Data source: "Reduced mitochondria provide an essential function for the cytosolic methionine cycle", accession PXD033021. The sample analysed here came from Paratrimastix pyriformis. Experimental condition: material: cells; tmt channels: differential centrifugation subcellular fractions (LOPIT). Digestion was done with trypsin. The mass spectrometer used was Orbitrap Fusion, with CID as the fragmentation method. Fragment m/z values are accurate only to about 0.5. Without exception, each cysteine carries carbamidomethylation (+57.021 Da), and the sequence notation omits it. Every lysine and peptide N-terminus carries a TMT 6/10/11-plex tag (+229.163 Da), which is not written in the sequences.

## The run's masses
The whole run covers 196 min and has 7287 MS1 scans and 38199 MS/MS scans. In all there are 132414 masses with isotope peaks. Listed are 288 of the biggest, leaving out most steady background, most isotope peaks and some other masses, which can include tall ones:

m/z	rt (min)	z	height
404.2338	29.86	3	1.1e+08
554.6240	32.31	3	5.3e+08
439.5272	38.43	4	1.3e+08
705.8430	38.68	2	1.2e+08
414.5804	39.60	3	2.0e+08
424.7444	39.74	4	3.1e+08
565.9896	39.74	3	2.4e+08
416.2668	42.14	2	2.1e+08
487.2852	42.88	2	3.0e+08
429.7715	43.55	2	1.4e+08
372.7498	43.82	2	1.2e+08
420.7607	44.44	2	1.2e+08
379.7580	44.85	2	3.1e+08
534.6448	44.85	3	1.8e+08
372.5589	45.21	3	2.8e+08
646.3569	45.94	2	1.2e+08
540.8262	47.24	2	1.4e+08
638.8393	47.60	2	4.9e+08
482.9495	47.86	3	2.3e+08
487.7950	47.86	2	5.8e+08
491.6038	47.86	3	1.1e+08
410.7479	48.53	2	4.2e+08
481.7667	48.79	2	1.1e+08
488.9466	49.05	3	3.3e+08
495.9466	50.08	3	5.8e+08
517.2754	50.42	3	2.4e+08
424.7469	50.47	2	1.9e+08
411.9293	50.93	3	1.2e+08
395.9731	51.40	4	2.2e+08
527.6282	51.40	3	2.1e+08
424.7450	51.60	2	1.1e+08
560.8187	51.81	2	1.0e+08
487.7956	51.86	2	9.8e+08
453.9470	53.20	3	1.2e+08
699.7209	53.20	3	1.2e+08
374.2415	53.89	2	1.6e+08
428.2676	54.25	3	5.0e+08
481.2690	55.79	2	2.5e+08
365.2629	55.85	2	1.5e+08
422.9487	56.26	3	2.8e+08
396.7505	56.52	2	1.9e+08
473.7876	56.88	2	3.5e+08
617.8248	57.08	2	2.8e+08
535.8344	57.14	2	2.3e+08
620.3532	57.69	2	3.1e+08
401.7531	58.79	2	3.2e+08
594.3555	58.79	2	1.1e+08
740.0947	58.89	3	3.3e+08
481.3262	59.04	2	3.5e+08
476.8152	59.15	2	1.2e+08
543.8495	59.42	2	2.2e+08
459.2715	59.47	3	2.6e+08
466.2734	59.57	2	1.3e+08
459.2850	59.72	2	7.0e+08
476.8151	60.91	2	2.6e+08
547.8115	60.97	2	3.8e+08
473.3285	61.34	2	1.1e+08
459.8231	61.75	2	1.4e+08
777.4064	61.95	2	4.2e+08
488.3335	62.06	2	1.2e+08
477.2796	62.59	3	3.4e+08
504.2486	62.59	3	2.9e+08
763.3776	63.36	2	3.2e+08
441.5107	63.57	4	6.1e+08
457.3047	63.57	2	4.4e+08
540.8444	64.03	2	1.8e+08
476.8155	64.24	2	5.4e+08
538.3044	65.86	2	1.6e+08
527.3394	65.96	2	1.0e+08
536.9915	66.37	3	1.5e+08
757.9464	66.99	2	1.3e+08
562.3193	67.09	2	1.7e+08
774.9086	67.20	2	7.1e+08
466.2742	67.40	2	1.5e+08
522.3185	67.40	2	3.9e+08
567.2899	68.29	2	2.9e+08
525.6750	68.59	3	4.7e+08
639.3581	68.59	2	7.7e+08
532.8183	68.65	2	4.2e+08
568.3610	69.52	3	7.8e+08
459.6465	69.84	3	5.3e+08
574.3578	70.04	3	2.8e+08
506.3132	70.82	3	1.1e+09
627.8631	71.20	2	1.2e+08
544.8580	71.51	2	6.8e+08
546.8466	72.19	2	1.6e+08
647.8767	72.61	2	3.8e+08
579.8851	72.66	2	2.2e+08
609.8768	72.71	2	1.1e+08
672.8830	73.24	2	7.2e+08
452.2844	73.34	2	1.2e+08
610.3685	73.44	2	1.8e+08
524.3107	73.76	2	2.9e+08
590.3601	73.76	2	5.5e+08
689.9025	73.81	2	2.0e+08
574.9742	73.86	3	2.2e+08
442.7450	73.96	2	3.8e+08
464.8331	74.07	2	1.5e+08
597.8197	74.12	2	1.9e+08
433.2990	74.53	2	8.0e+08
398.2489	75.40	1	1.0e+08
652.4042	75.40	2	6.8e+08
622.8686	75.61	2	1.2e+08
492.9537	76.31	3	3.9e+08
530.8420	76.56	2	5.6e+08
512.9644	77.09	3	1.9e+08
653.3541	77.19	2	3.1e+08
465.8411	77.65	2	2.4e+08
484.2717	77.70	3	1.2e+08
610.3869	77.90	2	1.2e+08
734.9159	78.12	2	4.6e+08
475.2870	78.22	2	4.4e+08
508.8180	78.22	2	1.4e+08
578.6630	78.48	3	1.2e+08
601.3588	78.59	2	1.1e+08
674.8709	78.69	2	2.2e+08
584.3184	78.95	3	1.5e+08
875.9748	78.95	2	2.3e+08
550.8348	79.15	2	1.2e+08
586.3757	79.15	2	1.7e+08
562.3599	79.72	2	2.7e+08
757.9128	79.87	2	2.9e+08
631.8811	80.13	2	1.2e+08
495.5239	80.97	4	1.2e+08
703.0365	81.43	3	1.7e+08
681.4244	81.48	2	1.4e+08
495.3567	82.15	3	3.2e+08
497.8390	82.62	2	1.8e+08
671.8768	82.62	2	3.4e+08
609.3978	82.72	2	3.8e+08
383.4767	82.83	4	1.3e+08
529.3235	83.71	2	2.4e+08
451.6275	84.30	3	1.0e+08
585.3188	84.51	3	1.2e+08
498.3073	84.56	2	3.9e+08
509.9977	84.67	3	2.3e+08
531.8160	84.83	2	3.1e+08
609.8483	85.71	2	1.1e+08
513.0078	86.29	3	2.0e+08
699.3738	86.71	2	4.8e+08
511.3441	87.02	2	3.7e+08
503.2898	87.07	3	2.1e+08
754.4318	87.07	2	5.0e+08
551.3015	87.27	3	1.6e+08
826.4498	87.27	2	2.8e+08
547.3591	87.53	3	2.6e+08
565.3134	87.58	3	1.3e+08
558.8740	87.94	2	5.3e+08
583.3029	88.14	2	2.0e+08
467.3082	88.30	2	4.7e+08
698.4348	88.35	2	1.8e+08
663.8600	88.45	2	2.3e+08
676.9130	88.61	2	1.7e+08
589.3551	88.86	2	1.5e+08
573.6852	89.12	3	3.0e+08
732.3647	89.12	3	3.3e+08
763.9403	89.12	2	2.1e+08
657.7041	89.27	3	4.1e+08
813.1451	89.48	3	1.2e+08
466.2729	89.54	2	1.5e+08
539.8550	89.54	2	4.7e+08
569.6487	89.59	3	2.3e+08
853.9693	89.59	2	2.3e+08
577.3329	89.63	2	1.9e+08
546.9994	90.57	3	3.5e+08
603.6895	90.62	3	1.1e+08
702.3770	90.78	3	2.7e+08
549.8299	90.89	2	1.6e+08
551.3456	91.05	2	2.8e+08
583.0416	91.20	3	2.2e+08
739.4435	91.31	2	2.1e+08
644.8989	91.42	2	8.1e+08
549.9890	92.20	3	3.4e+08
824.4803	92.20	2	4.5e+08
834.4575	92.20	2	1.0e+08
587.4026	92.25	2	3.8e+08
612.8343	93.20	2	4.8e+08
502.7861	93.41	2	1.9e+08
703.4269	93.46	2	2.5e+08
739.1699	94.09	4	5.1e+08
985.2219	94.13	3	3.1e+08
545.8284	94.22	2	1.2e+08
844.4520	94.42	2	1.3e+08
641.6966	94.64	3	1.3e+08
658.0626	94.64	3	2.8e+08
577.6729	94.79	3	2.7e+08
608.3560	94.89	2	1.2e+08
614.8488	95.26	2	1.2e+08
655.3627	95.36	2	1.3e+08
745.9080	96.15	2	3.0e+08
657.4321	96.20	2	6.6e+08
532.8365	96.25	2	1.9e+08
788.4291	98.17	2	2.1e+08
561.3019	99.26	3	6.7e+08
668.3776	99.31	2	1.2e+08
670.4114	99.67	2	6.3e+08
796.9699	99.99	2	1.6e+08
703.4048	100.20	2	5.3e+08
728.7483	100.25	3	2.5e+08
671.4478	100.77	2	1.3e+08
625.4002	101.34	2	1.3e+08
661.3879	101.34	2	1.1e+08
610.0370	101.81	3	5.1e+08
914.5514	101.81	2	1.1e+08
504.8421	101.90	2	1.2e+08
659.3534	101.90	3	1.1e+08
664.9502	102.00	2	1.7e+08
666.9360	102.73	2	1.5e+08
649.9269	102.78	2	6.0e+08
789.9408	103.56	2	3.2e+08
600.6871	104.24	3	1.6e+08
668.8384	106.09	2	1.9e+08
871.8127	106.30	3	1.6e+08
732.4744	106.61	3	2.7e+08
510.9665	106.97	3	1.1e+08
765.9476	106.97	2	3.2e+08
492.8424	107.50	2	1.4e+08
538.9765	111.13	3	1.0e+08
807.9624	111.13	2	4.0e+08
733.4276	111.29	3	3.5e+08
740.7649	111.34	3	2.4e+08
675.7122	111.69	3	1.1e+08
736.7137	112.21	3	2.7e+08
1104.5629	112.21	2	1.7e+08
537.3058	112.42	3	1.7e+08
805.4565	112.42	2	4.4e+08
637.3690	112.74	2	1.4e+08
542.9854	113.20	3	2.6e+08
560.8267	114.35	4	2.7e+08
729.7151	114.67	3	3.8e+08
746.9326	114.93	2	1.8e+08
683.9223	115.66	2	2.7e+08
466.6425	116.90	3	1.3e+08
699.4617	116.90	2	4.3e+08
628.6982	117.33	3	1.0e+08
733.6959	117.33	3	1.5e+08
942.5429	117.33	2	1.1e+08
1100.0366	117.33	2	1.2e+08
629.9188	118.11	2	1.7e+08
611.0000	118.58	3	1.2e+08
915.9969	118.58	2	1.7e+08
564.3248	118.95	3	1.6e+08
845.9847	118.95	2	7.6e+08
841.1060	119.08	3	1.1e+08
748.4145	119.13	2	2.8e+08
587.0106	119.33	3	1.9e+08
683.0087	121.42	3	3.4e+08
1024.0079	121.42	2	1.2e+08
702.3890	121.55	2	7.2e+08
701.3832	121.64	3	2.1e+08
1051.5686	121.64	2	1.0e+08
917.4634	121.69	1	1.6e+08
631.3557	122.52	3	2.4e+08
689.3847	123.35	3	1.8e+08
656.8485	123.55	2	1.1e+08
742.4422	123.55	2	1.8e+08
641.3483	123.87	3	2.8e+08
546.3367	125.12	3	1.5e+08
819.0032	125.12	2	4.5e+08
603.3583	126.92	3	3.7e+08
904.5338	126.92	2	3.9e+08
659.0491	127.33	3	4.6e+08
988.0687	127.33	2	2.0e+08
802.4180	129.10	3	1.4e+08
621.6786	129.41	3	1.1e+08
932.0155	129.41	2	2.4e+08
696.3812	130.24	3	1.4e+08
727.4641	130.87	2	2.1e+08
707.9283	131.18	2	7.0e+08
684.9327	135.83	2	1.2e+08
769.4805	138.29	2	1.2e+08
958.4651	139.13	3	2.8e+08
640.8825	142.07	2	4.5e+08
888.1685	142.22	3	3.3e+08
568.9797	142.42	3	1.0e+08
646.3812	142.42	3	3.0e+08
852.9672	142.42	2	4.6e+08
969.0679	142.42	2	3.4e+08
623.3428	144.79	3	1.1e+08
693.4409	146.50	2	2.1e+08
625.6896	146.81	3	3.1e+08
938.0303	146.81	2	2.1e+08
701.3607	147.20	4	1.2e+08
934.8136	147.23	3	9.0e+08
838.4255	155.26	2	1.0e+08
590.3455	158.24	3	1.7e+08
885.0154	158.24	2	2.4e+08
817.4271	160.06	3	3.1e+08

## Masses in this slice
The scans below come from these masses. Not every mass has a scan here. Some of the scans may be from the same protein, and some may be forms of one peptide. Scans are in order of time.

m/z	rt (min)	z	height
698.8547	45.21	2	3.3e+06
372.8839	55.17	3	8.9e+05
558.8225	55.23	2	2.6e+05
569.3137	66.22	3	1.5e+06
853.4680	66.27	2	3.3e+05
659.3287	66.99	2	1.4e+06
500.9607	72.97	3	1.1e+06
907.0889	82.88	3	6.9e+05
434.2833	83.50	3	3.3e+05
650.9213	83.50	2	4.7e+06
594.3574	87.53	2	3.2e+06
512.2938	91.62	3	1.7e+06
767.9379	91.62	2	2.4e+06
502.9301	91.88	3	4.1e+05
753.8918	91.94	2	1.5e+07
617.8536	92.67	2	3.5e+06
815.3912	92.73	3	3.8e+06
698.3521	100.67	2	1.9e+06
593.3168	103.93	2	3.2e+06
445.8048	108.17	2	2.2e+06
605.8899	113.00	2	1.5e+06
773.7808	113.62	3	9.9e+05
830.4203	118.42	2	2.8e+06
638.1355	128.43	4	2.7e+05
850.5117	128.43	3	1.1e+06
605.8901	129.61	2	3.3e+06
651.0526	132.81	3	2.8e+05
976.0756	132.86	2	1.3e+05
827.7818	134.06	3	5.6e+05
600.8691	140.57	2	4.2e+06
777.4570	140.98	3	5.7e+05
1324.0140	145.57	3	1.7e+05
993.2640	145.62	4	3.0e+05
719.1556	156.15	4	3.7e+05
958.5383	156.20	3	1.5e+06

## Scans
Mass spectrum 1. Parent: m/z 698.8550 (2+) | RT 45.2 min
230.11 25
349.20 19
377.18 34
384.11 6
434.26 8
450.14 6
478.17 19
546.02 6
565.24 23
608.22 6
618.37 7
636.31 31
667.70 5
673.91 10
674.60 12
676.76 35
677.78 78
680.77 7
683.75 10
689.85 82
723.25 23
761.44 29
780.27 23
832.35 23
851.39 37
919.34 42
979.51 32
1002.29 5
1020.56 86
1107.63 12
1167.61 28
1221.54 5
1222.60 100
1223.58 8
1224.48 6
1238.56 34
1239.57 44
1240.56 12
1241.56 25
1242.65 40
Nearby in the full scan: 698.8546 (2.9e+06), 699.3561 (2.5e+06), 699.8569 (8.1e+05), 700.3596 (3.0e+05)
Matched peaks: 349.20 a1, 377.18 b1, 450.14 a2, 478.17 b2, 546.02 y4, 565.24 b3, 608.22 a4, 618.37 b4-H2O, 636.31 b4, 689.85 precursor-H2O++, 723.25 b5, 761.44 y7, 780.27 b6, 832.35 y8, 851.39 b7, 919.34 y9, 979.51 b8, 1002.29 y10-H2O, 1020.56 y10, 1107.63 b9, 1222.60 b10, 1223.58 b10 iso1
Best hit: FTSASGAQQDR [confident, 99%]
From: Uncharacterized protein (PAPYR_829, A0ABQ8UW42)

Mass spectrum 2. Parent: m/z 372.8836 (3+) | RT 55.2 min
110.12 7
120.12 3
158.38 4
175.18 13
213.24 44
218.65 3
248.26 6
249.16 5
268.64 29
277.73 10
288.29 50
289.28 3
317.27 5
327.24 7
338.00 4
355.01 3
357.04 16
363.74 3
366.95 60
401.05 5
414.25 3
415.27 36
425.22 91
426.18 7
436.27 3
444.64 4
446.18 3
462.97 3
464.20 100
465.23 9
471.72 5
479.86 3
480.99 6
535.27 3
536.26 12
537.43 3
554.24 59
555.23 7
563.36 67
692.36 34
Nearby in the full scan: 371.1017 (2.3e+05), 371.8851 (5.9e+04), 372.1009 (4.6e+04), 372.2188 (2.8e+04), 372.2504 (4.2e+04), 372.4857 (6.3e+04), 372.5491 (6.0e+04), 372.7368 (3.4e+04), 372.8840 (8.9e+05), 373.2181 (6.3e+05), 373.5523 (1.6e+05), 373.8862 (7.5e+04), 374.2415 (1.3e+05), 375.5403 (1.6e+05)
Matched peaks: 110.12 immonium H, 120.12 immonium F, 175.18 y1, 213.24 y3++, 268.64 y4-H2O++, 277.73 y4++, 288.29 y2, 317.27 b1, 327.24 y5++, 366.95 precursor-H2O+++, 415.27 b5++, 425.22 y3, 426.18 y3 iso1, 436.27 a2, 446.18 b2-H2O, 464.20 b2, 465.23 b2 iso1, 471.72 b6++, 535.27 a3, 536.26 y4-H2O, 537.43 y4-H2O iso1, 554.24 y4, 555.23 y4 iso1, 563.36 b3, 692.36 b4
Best hit: SFVEHLR [confident, 99%]
From: Uncharacterized protein (PAPYR_829, A0ABQ8UW42)

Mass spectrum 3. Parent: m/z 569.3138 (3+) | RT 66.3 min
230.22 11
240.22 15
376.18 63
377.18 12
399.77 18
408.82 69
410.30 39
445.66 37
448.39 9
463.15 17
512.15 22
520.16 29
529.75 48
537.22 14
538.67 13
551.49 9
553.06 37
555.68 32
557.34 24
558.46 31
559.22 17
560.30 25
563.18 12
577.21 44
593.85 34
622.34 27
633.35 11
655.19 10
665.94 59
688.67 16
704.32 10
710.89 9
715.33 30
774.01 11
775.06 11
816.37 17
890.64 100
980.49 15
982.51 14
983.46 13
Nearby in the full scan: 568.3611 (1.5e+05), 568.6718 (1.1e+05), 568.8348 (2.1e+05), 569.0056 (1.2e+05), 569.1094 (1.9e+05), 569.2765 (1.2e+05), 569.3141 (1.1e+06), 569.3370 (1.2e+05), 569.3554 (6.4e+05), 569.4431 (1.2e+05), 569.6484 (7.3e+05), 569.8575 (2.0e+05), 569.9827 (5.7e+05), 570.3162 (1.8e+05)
Matched peaks: 376.18 y1, 377.18 y1 iso1, 399.77 y7-H2O++, 408.82 y7++, 410.30 b5++, 445.66 b6++, 463.15 y2, 520.16 y3, 529.75 b8++, 560.30 y4-NH3, 563.18 precursor-H2O+++, 577.21 y4, 593.85 b10++, 622.34 b11++, 665.94 b12++, 816.37 y7
Best hit: DFQQAAPAAGGSK [probable, 90%]
From: Uncharacterized protein (PAPYR_829, A0ABQ8UW42)

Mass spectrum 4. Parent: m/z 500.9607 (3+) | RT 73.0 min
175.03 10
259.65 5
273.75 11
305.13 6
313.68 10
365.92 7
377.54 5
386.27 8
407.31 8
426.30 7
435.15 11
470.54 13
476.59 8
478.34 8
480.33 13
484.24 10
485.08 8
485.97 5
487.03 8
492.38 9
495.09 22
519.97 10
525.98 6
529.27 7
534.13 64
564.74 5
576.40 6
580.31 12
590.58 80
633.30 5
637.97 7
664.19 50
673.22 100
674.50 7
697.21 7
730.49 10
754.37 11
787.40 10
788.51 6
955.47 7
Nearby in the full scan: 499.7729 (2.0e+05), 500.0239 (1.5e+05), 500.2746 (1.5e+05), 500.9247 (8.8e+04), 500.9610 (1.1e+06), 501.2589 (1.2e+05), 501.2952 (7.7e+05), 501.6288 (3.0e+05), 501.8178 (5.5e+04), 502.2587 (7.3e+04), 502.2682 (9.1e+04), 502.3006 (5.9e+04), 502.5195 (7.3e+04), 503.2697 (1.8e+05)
Matched peaks: 175.03 y1, 273.75 b2++, 305.13 y2-NH3, 365.92 y6++, 386.27 b5++, 435.15 y3, 478.34 y9++, 484.24 b7++, 495.09 precursor-H2O+++, 529.27 b2-NH3, 534.13 y4 or b8++, 590.58 b9++, 633.30 y5, 664.19 b10++, 697.21 b4-NH3, 730.49 y6, 787.40 y7, 788.51 y7 iso1, 955.47 y9
Best hit: CRPAGPVVLFR [confident, 99%]
From: ATP-dependent RNA helicase RhlE (PAPYR_6451, A0ABQ8UGM7)

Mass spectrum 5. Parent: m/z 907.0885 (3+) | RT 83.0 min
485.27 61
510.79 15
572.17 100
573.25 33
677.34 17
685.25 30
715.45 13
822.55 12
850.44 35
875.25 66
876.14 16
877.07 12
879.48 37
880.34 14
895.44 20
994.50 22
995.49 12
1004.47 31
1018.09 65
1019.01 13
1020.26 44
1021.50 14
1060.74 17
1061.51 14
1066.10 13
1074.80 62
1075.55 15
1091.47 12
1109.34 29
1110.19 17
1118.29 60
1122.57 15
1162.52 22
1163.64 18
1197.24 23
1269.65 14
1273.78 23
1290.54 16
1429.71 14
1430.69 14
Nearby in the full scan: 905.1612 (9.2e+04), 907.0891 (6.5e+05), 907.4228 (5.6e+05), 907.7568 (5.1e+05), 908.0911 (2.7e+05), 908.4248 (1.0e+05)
Matched peaks: 485.27 y4, 510.79 b7++, 572.17 y5, 573.25 y5 iso1, 677.34 b4, 685.25 y6, 715.45 y12++, 822.55 y7, 850.44 y15++, 879.48 y8, 880.34 y8 iso1, 994.50 y9, 995.49 y9 iso1, 1018.09 b16++, 1074.80 b17++, 1091.47 b8, 1118.29 b18++, 1122.57 y10, 1162.52 b9, 1163.64 b9 iso1, 1269.65 y11, 1290.54 b10, 1429.71 y12, 1430.69 y12 iso1
Best hit: DFNANNDAAQCFQDGHISPNVR [confident, 99%]
From: Uncharacterized protein (PAPYR_829, A0ABQ8UW42)

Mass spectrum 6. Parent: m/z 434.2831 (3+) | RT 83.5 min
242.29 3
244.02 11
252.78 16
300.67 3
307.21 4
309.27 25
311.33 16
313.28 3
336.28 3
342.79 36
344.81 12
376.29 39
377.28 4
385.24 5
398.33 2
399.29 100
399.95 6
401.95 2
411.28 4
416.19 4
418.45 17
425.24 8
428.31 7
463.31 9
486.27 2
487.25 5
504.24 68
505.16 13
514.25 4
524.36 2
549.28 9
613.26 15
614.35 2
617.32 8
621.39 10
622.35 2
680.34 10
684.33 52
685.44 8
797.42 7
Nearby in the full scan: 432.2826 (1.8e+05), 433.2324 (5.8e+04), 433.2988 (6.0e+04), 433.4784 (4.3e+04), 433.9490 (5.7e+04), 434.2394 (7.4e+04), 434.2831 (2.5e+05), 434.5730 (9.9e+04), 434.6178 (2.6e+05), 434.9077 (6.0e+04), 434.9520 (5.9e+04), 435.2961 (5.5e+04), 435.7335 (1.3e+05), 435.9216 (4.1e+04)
Matched peaks: 252.78 y2++, 307.21 b4++, 309.27 y3++, 342.79 b5++, 344.81 y4++, 376.29 y1, 377.28 y1 iso1, 399.29 b6++, 463.31 b7++, 487.25 y2-NH3, 504.24 y2, 505.16 y2 iso1, 514.25 b3, 613.26 b4, 614.35 b4 iso1, 617.32 y3, 684.33 b5, 685.44 b5 iso1, 797.42 b6
Best hit: NLGVAIQK [confident, 99%]
From: Uncharacterized protein (PAPYR_829, A0ABQ8UW42)

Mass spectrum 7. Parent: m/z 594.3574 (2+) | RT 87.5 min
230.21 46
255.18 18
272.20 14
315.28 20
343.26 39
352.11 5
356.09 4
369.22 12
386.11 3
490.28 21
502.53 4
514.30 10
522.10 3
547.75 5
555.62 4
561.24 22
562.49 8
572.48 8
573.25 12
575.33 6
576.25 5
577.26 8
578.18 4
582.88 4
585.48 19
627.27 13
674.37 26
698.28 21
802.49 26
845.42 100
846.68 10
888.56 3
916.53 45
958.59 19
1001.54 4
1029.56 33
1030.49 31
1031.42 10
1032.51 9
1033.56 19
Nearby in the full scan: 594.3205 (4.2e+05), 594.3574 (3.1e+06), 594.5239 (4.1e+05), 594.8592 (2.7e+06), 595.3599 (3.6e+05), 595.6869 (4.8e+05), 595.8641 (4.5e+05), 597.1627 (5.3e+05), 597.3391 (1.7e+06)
Matched peaks: 255.18 y2-NH3, 272.20 y2, 315.28 a1, 343.26 b1, 369.22 y3-NH3, 386.11 y3, 490.28 b2, 514.30 y4, 561.24 b3, 585.48 precursor-H2O++, 627.27 y5, 674.37 b4, 698.28 y6, 802.49 b5, 845.42 y7, 888.56 a6, 916.53 b6
Best hit: IFAIQNPR [confident, 99%]
From: Acyl-CoA-dependent ceramide synthase (PAPYR_3212, A0ABQ8UQK9)

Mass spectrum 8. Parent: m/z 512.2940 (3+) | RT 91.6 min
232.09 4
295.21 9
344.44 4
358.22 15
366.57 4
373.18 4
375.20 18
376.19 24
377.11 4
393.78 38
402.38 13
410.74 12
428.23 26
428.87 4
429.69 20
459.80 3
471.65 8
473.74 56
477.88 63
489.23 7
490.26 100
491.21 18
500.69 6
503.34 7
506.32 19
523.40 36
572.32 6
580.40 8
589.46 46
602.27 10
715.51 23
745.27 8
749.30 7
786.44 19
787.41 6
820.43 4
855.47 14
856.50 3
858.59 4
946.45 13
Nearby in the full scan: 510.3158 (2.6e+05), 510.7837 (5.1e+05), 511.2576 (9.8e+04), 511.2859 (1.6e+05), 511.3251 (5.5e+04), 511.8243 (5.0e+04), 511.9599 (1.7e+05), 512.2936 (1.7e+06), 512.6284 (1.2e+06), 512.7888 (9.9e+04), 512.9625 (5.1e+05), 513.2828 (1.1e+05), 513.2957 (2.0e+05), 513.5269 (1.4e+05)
Matched peaks: 295.21 y3++, 358.22 b5++ or y1-H2O, 375.20 y4++, 376.19 y1, 377.11 y1 iso1, 393.78 b6++, 402.38 y5-NH3++ or b2, 410.74 y5++, 473.74 b7++, 489.23 b3, 490.26 y2, 491.21 y2 iso1, 506.32 precursor-H2O+++, 523.40 b8++, 572.32 y3-NH3, 580.40 b9++, 589.46 y3, 602.27 b4, 715.51 b5, 749.30 y4, 786.44 b6, 787.41 b6 iso1, 820.43 y5, 946.45 b7
Best hit: DGSLLACVNK [confident, 99%]
From: Eukaryotic translation initiation factor 2A (PAPYR_1097, A0ABQ8UXZ4)

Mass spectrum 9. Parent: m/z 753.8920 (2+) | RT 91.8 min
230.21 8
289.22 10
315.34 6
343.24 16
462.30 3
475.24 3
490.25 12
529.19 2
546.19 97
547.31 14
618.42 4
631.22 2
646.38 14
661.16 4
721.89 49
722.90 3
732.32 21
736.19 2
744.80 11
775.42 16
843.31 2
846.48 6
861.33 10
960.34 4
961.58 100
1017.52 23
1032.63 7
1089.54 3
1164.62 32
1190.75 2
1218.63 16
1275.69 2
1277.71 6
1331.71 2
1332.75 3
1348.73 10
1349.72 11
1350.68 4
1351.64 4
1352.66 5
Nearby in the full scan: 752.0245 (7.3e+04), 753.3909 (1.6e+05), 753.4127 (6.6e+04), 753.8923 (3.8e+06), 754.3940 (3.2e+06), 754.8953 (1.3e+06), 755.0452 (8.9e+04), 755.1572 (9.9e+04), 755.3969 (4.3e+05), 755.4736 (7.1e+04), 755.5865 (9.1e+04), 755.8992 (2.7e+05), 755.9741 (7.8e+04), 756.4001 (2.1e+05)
Matched peaks: 289.22 y3, 315.34 a1, 343.24 b1, 462.30 a2, 475.24 y5, 490.25 b2, 546.19 y6, 547.31 b3, 618.42 a4, 646.38 b4, 661.16 y7, 732.32 y8, 744.80 precursor-H2O++, 775.42 b5, 843.31 y9-H2O, 846.48 b6, 861.33 y9, 960.34 y10, 961.58 b7, 1017.52 y11, 1032.63 b8, 1089.54 b9, 1164.62 y12, 1218.63 b10, 1275.69 b11, 1332.75 b12
Best hit: LFGVEADAGEGGR [confident, 99%]
From: Uncharacterized protein (PAPYR_829, A0ABQ8UW42)

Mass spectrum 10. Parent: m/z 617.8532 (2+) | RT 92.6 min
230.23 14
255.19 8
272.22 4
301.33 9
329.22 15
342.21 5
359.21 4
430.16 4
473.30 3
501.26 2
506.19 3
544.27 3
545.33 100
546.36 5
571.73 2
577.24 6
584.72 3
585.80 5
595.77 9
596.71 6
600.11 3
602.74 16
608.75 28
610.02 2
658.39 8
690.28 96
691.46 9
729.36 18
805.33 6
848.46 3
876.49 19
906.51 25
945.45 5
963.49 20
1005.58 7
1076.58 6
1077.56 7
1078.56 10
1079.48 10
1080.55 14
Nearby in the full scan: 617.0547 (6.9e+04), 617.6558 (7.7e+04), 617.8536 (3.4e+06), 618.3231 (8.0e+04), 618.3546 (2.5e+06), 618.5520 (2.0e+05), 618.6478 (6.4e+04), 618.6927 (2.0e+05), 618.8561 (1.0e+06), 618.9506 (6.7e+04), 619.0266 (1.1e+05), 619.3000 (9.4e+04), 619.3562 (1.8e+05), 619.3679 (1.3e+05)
Matched peaks: 255.19 y2-NH3, 272.22 y2, 301.33 a1, 329.22 b1, 342.21 y3-NH3, 359.21 y3, 430.16 b2, 506.19 y4, 545.33 b3, 546.36 b3 iso1, 577.24 y5, 608.75 precursor-H2O++, 658.39 b4, 690.28 y6, 691.46 y6 iso1, 729.36 b5, 805.33 y7, 848.46 a6, 876.49 b6, 906.51 y8, 945.45 b7-H2O, 963.49 b7
Best hit: VTDLAFSPR [confident, 99%]
From: Eukaryotic translation initiation factor 2A (PAPYR_1097, A0ABQ8UXZ4)

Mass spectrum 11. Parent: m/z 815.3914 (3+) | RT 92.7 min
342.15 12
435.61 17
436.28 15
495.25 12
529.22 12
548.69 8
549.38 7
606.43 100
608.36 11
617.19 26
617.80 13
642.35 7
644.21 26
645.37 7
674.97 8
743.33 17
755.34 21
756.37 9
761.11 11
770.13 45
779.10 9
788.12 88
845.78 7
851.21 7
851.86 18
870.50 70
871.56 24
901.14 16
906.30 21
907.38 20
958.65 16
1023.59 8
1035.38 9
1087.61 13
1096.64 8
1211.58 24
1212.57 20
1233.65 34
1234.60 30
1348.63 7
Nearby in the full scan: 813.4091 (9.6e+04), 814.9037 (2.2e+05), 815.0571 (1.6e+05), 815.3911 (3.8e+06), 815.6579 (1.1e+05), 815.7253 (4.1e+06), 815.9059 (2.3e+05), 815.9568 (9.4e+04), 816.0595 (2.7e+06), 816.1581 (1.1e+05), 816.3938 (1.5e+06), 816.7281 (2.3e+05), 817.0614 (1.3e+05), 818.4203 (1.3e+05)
Matched peaks: 435.61 b5++, 495.25 b2, 529.22 y4, 548.69 b7++, 606.43 b8++, 608.36 y10-H2O++, 617.19 y10++, 642.35 b3, 644.21 y5, 645.37 y5 iso1, 674.97 y11++, 743.33 y6, 755.34 b4, 756.37 b4 iso1, 761.11 b11-H2O++, 770.13 b11++, 788.12 y13++, 845.78 y14++, 851.86 b12++, 870.50 b5, 871.56 b5 iso1, 901.14 b13++, 906.30 y7, 958.65 b14++, 1035.38 y8, 1096.64 b7, 1211.58 b8, 1212.57 b8 iso1, 1233.65 y10, 1234.60 y10 iso1, 1348.63 y11
Best hit: QHFIDPEDPTEYVDEQPR [confident, 99%]
From: ATP-dependent RNA helicase RhlE (PAPYR_6451, A0ABQ8UGM7)

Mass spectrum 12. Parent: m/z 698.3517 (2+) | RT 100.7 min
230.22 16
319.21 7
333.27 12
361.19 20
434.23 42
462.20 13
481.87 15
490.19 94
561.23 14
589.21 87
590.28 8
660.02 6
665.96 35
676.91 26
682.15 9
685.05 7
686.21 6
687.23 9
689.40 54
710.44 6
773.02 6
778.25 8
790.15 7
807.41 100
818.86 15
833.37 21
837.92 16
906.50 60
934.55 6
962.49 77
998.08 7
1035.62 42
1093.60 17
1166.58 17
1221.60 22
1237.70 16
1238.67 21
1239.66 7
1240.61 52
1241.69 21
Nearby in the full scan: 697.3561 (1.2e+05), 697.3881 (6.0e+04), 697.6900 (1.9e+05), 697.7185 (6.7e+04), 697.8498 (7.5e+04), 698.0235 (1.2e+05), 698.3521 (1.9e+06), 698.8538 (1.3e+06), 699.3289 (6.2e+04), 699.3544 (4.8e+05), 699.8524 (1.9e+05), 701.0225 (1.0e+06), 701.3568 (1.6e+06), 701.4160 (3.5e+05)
Matched peaks: 333.27 a1, 361.19 b1, 434.23 y3, 462.20 a2, 490.19 b2, 561.23 a3, 589.21 b3, 590.28 b3 iso1, 689.40 precursor-H2O++, 710.44 y5, 807.41 y6, 833.37 b5, 906.50 y7, 934.55 a6, 962.49 b6, 1035.62 y8, 1093.60 b7, 1221.60 b8
Best hit: MEVPFEMQR [confident, 99%]
From: ATP-dependent RNA helicase RhlE (PAPYR_6451, A0ABQ8UGM7)

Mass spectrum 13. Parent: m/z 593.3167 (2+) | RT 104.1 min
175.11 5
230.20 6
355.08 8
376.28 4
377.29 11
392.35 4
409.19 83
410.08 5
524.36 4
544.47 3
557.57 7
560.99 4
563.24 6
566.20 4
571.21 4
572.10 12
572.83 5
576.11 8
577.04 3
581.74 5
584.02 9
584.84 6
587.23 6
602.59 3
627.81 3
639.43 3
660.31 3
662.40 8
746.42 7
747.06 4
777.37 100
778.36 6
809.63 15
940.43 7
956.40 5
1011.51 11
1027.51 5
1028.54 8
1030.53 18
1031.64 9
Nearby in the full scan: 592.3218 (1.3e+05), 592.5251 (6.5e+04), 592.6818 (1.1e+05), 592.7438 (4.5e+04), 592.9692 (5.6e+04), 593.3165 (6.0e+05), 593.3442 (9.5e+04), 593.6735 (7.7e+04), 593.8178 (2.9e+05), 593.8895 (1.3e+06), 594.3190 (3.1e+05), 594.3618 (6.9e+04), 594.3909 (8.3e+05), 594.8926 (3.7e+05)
Matched peaks: 175.11 y1, 377.29 b1, 409.19 y3, 410.08 y3 iso1, 524.36 y4, 563.24 b2, 584.02 precursor-H2O++, 662.40 b3, 777.37 b4, 778.36 b4 iso1, 940.43 b5, 1011.51 b6
Best hit: FWVDYAR [confident, 99%]
From: ATP-dependent RNA helicase RhlE (PAPYR_6451, A0ABQ8UGM7)

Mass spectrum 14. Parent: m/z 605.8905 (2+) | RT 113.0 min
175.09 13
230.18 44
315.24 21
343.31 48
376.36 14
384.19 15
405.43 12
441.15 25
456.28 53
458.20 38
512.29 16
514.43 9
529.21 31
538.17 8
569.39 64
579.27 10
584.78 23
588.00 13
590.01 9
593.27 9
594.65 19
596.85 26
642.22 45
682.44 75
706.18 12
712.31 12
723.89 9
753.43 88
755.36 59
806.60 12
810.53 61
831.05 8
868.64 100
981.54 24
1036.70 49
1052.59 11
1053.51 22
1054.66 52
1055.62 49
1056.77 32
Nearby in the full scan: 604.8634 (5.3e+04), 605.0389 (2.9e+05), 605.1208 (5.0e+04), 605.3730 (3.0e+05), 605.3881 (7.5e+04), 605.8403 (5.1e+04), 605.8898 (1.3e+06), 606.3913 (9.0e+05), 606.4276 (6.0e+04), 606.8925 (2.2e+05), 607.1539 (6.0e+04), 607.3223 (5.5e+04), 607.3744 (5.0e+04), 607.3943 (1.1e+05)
Matched peaks: 175.09 y1, 315.24 a1, 343.31 y3 or b1, 441.15 y4-NH3, 456.28 b2, 458.20 y4, 596.85 precursor-H2O++, 753.43 b5, 755.36 y7, 868.64 y8 or b6, 1036.70 b8
Best hit: LLAILDPAR [possible, 55%] or LLIALDPAR [unlikely, 15%] or PTTPALLLR [unlikely, 5%]
From: ATP-dependent RNA helicase RhlE (PAPYR_6451, A0ABQ8UGM7), if the peptide is right

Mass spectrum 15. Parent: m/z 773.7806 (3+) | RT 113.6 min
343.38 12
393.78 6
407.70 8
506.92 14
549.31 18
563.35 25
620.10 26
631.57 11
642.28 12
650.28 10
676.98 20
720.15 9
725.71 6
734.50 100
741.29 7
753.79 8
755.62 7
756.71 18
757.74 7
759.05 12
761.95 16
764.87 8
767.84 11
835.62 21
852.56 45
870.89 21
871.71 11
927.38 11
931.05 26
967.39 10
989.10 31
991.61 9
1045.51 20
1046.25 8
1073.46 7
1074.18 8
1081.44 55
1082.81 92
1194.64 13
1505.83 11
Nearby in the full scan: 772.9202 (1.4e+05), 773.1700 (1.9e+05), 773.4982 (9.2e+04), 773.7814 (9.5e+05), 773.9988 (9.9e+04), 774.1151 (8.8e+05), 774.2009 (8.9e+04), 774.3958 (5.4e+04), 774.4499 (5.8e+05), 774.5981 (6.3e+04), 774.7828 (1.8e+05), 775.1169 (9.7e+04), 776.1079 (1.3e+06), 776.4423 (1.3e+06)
Matched peaks: 343.38 b1, 407.70 b4++, 506.92 b6++, 563.35 b7++, 620.10 b8++, 650.28 y5, 676.98 b9++, 725.71 b10-H2O++, 734.50 b10++, 753.79 y13++, 767.84 precursor-H2O+++, 835.62 b12++, 852.56 y7, 870.89 b13++, 927.38 b14++, 967.39 y8, 989.10 y16++, 991.61 b15++, 1073.46 b16++, 1081.44 y9, 1194.64 y10, 1505.83 y13
Best hit: LGGKPTILNDAMALQYR [confident, 99%]
From: ATP-dependent RNA helicase RhlE (PAPYR_6451, A0ABQ8UGM7)

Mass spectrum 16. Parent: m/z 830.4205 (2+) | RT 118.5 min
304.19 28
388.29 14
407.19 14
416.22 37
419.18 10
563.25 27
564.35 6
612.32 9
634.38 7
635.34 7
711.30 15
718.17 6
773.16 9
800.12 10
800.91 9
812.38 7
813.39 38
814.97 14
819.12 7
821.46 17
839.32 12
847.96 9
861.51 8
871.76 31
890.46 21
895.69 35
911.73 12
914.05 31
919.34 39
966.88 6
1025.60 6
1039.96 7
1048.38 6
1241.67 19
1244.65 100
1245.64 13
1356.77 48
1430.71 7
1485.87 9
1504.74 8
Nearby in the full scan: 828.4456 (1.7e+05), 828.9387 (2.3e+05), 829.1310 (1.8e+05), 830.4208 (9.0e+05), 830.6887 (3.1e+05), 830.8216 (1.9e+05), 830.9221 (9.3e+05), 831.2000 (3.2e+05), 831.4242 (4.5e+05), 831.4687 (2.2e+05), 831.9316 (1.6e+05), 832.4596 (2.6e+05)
Matched peaks: 304.19 y2, 388.29 a1, 416.22 b1, 419.18 y3, 612.32 b3, 711.30 b4, 839.32 b5, 1025.60 b6, 1048.38 y8, 1241.67 b8, 1244.65 y10, 1245.64 y10 iso1, 1356.77 b9, 1485.87 b10
Best hit: WPVVQWTDDER [confident, 99%]
From: Eukaryotic translation initiation factor 2A (PAPYR_1097, A0ABQ8UXZ4)

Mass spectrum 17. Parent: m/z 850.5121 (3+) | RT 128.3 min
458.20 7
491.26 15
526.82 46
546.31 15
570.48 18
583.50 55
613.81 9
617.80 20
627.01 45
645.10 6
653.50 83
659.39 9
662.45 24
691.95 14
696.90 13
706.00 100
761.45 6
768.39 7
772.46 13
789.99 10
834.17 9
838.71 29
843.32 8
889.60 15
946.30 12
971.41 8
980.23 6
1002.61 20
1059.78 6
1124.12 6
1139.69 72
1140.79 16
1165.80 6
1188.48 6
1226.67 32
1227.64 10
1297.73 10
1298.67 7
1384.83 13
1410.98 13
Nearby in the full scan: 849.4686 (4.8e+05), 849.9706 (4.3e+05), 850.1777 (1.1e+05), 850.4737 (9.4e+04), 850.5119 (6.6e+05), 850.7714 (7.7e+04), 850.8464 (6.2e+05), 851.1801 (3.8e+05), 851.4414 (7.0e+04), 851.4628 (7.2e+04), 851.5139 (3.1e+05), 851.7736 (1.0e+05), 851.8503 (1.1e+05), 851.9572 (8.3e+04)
Matched peaks: 491.26 b5++, 526.82 b6++, 546.31 y4, 570.48 y10++, 583.50 b7++, 613.81 y11++, 627.01 b8++, 659.39 y5, 662.45 b9++, 696.90 b10-H2O++, 706.00 b10++, 772.46 y6, 789.99 b12++, 889.60 b14++, 946.30 b15++, 1002.61 b16++, 1059.78 b17++, 1124.12 b18++, 1139.69 y10, 1140.79 y10 iso1, 1165.80 b7, 1188.48 b19++, 1226.67 y11, 1227.64 y11 iso1, 1297.73 y12, 1298.67 y12 iso1, 1384.83 y13, 1410.98 b10
Best hit: KPLLAALSASPAQALLNEQR [confident, 99%]
From: Uncharacterized protein (PAPYR_3657, A0ABQ8UM59)

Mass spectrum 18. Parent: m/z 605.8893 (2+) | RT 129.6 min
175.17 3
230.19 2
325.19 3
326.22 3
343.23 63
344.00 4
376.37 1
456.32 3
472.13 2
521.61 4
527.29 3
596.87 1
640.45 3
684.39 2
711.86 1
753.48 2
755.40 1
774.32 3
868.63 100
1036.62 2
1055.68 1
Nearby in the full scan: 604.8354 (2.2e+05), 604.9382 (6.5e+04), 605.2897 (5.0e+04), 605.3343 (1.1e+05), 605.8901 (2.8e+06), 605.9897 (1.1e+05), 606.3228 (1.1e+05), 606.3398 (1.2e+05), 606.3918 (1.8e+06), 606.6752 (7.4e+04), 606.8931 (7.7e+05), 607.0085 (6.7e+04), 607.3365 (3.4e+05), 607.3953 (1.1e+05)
Matched peaks: 175.17 y1, 325.19 y3-H2O, 326.22 y3-NH3, 343.23 y3 or b1, 456.32 b2, 527.29 b3, 640.45 b4, 684.39 y6, 753.48 b5, 755.40 y7, 868.63 y8 or b6, 1036.62 b8
Best hit: LLAILDPAR [confident, 99%]
From: ATP-dependent RNA helicase RhlE (PAPYR_6451, A0ABQ8UGM7)

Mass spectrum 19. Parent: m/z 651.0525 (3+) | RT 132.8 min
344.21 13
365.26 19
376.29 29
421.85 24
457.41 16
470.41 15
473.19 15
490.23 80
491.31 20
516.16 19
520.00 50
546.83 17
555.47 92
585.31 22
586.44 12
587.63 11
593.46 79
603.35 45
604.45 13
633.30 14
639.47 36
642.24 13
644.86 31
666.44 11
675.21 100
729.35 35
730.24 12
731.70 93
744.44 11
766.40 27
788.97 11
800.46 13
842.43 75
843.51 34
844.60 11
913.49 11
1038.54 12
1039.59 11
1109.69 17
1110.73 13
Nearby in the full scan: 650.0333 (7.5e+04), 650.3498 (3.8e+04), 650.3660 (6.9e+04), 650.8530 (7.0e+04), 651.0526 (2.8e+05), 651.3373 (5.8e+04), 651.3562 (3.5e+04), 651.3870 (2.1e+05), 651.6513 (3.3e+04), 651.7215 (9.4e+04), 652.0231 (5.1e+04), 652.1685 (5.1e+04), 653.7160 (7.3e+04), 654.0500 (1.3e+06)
Matched peaks: 365.26 b6++, 376.29 y1, 421.85 b7++, 457.41 y5++, 470.41 b8++, 473.19 y2-NH3, 490.23 y2, 491.31 y2 iso1, 520.00 b9++, 555.47 y7++, 585.31 y3-H2O, 593.46 b10++, 603.35 y3, 604.45 y3 iso1, 675.21 b11++, 729.35 b6, 730.24 b6 iso1, 731.70 b12++, 766.40 y4, 842.43 b7, 843.51 b7 iso1, 913.49 y5, 1038.54 b9, 1109.69 y7, 1110.73 y7 iso1
Best hit: SGNIGALPVFYLNK [confident, 99%]
From: Uncharacterized protein (PAPYR_3657, A0ABQ8UM59)

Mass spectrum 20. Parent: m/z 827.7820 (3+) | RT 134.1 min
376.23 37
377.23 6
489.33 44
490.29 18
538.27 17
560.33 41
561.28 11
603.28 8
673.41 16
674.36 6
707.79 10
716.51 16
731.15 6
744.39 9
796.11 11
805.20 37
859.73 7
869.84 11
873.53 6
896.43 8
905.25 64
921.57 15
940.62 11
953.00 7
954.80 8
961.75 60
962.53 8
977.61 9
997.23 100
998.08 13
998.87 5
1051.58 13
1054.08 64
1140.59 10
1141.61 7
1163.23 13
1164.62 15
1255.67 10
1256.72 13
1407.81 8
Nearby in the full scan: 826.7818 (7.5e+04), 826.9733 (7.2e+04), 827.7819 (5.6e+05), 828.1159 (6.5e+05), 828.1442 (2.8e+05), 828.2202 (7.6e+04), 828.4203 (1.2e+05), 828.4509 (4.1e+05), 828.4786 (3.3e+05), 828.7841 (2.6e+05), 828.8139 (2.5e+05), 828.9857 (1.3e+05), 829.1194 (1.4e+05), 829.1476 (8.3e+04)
Matched peaks: 376.23 y1, 377.23 y1 iso1, 489.33 y2, 560.33 y3, 561.28 y3 iso1, 673.41 y4, 674.36 y4 iso1, 744.39 y5, 796.11 b13-H2O++, 805.20 b13++, 869.84 b14++, 873.53 y6, 905.25 b15++, 961.75 b16++, 977.61 b7, 997.23 b17++, 1140.59 b8, 1141.61 b8 iso1, 1255.67 b9
Best hit: LFEEGATYDPANAEAIALK [confident, 99%]
From: Notchless protein (PAPYR_284, A0ABQ8UX47)

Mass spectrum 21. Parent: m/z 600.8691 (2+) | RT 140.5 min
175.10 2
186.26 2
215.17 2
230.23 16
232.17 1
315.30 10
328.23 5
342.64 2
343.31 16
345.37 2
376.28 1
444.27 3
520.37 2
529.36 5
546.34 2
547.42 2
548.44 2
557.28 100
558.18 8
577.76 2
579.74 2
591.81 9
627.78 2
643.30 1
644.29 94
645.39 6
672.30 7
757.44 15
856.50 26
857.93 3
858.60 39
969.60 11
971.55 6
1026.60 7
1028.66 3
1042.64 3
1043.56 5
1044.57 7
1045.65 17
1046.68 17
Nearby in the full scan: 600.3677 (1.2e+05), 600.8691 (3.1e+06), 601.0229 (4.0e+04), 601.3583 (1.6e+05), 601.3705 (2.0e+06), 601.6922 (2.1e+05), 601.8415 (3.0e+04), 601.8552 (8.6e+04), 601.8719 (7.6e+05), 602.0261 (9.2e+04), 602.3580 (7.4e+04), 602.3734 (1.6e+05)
Matched peaks: 175.10 y1, 215.17 y2-NH3, 232.17 y2, 315.30 a1, 328.23 y3-NH3, 343.31 b1, 444.27 y4, 529.36 b2, 557.28 y5, 558.18 y5 iso1, 591.81 precursor-H2O++, 644.29 b3, 645.39 b3 iso1, 672.30 y6, 757.44 b4, 856.50 b5, 858.60 y7, 969.60 b6, 1026.60 b7
Best hit: IWDIVLGR [confident, 99%]
From: Notchless protein (PAPYR_284, A0ABQ8UX47)

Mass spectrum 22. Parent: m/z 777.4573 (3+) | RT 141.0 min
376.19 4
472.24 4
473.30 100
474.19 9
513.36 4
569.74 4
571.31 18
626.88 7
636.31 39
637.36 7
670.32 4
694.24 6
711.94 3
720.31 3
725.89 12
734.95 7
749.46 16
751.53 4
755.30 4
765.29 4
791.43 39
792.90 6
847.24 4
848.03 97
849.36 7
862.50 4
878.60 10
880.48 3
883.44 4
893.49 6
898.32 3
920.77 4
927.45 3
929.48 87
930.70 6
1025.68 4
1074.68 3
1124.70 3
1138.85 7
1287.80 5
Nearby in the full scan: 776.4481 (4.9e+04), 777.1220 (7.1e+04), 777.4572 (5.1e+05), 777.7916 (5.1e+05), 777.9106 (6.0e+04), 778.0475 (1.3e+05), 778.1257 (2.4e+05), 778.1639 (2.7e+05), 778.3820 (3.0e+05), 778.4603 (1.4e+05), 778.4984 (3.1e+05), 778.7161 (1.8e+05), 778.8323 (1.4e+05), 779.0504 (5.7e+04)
Matched peaks: 376.19 y1, 473.30 y2, 474.19 y2 iso1, 569.74 b9++, 571.31 b4, 626.88 b11++, 636.31 y3, 637.36 y3 iso1, 670.32 b12++, 725.89 b13-H2O++, 734.95 b13++, 749.46 y4, 765.29 b6, 791.43 b14++, 848.03 b15++, 862.50 y5, 878.60 b7, 880.48 y14++, 929.48 b16++, 1025.68 b8
Best hit: GGVQPPIFLGGSEILYPK [confident, 99%]
From: Uncharacterized protein (PAPYR_829, A0ABQ8UW42)

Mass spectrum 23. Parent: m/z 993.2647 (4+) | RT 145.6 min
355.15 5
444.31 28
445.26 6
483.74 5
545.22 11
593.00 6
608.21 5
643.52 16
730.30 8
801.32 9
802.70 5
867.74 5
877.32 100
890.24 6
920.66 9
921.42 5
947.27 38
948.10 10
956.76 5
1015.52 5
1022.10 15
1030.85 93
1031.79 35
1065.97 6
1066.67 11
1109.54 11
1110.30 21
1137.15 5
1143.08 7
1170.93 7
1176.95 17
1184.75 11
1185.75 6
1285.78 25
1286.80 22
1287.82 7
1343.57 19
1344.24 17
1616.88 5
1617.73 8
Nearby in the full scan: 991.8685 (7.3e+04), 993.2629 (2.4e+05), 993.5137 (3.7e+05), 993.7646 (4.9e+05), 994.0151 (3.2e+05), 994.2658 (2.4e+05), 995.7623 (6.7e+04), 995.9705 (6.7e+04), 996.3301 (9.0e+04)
Matched peaks: 444.31 y4, 545.22 y5, 593.00 b10++, 608.21 y12++, 643.52 b11++, 730.30 y7, 801.32 y8, 877.32 b15++, 920.66 b16++, 1015.52 y10, 1030.85 y22++, 1065.97 y23++, 1109.54 y24++, 1184.75 b10, 1185.75 b10 iso1, 1285.78 b11 or y27-H2O++, 1343.57 y28++
Best hit: GEGPLTTVEATPEQLSAPGGDGGASFVTVTLANATPATR [probable, 90%]
From: ATP-dependent RNA helicase RhlE (PAPYR_6451, A0ABQ8UGM7)

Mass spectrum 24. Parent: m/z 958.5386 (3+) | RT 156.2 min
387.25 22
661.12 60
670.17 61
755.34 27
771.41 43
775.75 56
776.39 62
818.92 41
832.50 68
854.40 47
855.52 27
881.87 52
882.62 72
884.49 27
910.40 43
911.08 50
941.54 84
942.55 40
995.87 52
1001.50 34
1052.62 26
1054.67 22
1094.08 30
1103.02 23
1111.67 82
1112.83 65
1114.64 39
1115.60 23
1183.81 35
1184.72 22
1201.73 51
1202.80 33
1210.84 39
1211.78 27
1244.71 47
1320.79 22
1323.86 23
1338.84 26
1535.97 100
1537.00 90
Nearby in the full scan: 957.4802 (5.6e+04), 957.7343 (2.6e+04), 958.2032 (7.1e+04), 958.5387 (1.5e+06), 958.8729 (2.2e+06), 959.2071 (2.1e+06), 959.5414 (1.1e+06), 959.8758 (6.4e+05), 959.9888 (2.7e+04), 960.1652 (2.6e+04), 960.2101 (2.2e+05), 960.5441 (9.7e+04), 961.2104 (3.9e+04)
Matched peaks: 387.25 y3, 670.17 y6 or b10++, 755.34 b5, 771.41 y7, 776.39 b12++, 832.50 b13++, 854.40 b6, 855.52 b6 iso1, 881.87 b14++, 884.49 y8, 910.40 b15++, 941.54 y9, 942.55 y9 iso1, 995.87 b17++, 1001.50 b7, 1054.67 y10, 1103.02 b19++, 1111.67 y11, 1112.83 y11 iso1, 1114.64 b8, 1115.60 b8 iso1, 1201.73 b9, 1202.80 b9 iso1, 1210.84 y12, 1211.78 y12 iso1, 1320.79 b10-H2O, 1323.86 y13, 1338.84 b10, 1535.97 y15, 1537.00 y15 iso1
Best hit: GPEELVFLSHPDIVGLGITPADVIR [confident, 99%]
From: Ornithine cyclodeaminase (PAPYR_8564, A0ABQ8UAD1)

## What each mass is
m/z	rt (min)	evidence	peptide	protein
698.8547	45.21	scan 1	FTSASGAQQDR	Uncharacterized protein (A0ABQ8UW42)
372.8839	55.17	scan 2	SFVEHLR	Uncharacterized protein (A0ABQ8UW42)
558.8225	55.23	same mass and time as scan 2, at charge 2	SFVEHLR	Uncharacterized protein (A0ABQ8UW42)
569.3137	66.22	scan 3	DFQQAAPAAGGSK	Uncharacterized protein (A0ABQ8UW42)
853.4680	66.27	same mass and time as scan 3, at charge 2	DFQQAAPAAGGSK	Uncharacterized protein (A0ABQ8UW42)
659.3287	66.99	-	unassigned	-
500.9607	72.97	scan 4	CRPAGPVVLFR	ATP-dependent RNA helicase RhlE (A0ABQ8UGM7)
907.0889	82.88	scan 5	DFNANNDAAQCFQDGHISPNVR	Uncharacterized protein (A0ABQ8UW42)
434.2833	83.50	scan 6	NLGVAIQK	Uncharacterized protein (A0ABQ8UW42)
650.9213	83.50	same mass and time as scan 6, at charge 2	NLGVAIQK	Uncharacterized protein (A0ABQ8UW42)
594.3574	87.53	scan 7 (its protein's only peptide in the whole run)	IFAIQNPR	Acyl-CoA-dependent ceramide synthase (A0ABQ8UQK9) (rests on one peptide)
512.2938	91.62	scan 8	DGSLLACVNK	Eukaryotic translation initiation factor 2A (A0ABQ8UXZ4)
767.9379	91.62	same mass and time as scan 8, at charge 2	DGSLLACVNK	Eukaryotic translation initiation factor 2A (A0ABQ8UXZ4)
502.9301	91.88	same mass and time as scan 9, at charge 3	LFGVEADAGEGGR	Uncharacterized protein (A0ABQ8UW42)
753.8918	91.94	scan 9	LFGVEADAGEGGR	Uncharacterized protein (A0ABQ8UW42)
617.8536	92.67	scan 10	VTDLAFSPR	Eukaryotic translation initiation factor 2A (A0ABQ8UXZ4)
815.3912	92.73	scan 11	QHFIDPEDPTEYVDEQPR	ATP-dependent RNA helicase RhlE (A0ABQ8UGM7)
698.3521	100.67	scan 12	MEVPFEMQR	ATP-dependent RNA helicase RhlE (A0ABQ8UGM7)
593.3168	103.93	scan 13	FWVDYAR	ATP-dependent RNA helicase RhlE (A0ABQ8UGM7)
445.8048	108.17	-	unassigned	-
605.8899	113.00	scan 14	LLAILDPAR (uncertain)	ATP-dependent RNA helicase RhlE (A0ABQ8UGM7), if the peptide is right
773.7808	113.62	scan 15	LGGKPTILNDAMALQYR	ATP-dependent RNA helicase RhlE (A0ABQ8UGM7)
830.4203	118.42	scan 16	WPVVQWTDDER	Eukaryotic translation initiation factor 2A (A0ABQ8UXZ4)
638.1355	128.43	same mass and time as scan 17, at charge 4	KPLLAALSASPAQALLNEQR	Uncharacterized protein (A0ABQ8UM59)
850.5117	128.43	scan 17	KPLLAALSASPAQALLNEQR	Uncharacterized protein (A0ABQ8UM59)
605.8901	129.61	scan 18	LLAILDPAR	ATP-dependent RNA helicase RhlE (A0ABQ8UGM7)
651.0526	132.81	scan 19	SGNIGALPVFYLNK	Uncharacterized protein (A0ABQ8UM59)
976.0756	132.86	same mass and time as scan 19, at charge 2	SGNIGALPVFYLNK	Uncharacterized protein (A0ABQ8UM59)
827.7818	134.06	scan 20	LFEEGATYDPANAEAIALK	Notchless protein (A0ABQ8UX47)
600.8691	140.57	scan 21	IWDIVLGR	Notchless protein (A0ABQ8UX47)
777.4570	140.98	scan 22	GGVQPPIFLGGSEILYPK	Uncharacterized protein (A0ABQ8UW42)
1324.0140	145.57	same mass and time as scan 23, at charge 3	GEGPLTTVEATPEQLSAPGGDGGASFVTVTLANATPATR	ATP-dependent RNA helicase RhlE (A0ABQ8UGM7)
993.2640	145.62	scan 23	GEGPLTTVEATPEQLSAPGGDGGASFVTVTLANATPATR	ATP-dependent RNA helicase RhlE (A0ABQ8UGM7)
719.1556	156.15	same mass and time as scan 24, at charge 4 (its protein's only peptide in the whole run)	GPEELVFLSHPDIVGLGITPADVIR	Ornithine cyclodeaminase (A0ABQ8UAD1) (rests on one peptide)
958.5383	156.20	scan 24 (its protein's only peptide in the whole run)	GPEELVFLSHPDIVGLGITPADVIR	Ornithine cyclodeaminase (A0ABQ8UAD1) (rests on one peptide)

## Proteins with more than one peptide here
- Scans 1, 2, 3, 5, 6, 9 and 22: 7 peptides of Uncharacterized protein (PAPYR_829, A0ABQ8UW42). These scans cover residues 144-156, 336-346, 378-407, 519-531 and 659-683 of its 898 residues.
- Scans 4, 11, 12, 13, 15, 18 and 23: 7 peptides of ATP-dependent RNA helicase RhlE (PAPYR_6451, A0ABQ8UGM7). These scans cover residues 43-81, 416-424, 940-946, 1049-1059, 1078-1095, 1324-1340 and 1526-1534 of its 1858 residues. Scan 14 may belong here too.
- Scans 8, 10 and 16: 3 peptides of Eukaryotic translation initiation factor 2A (PAPYR_1097, A0ABQ8UXZ4). These scans cover residues 42-51, 76-84 and 136-146 of its 790 residues.
- Scans 17 and 19: 2 peptides of Uncharacterized protein (PAPYR_3657, A0ABQ8UM59). These scans cover residues 121-134 and 171-190 of its 1051 residues.
- Scans 20 and 21: 2 peptides of Notchless protein (PAPYR_284, A0ABQ8UX47). These scans cover residues 239-246 and 791-809 of its 1087 residues.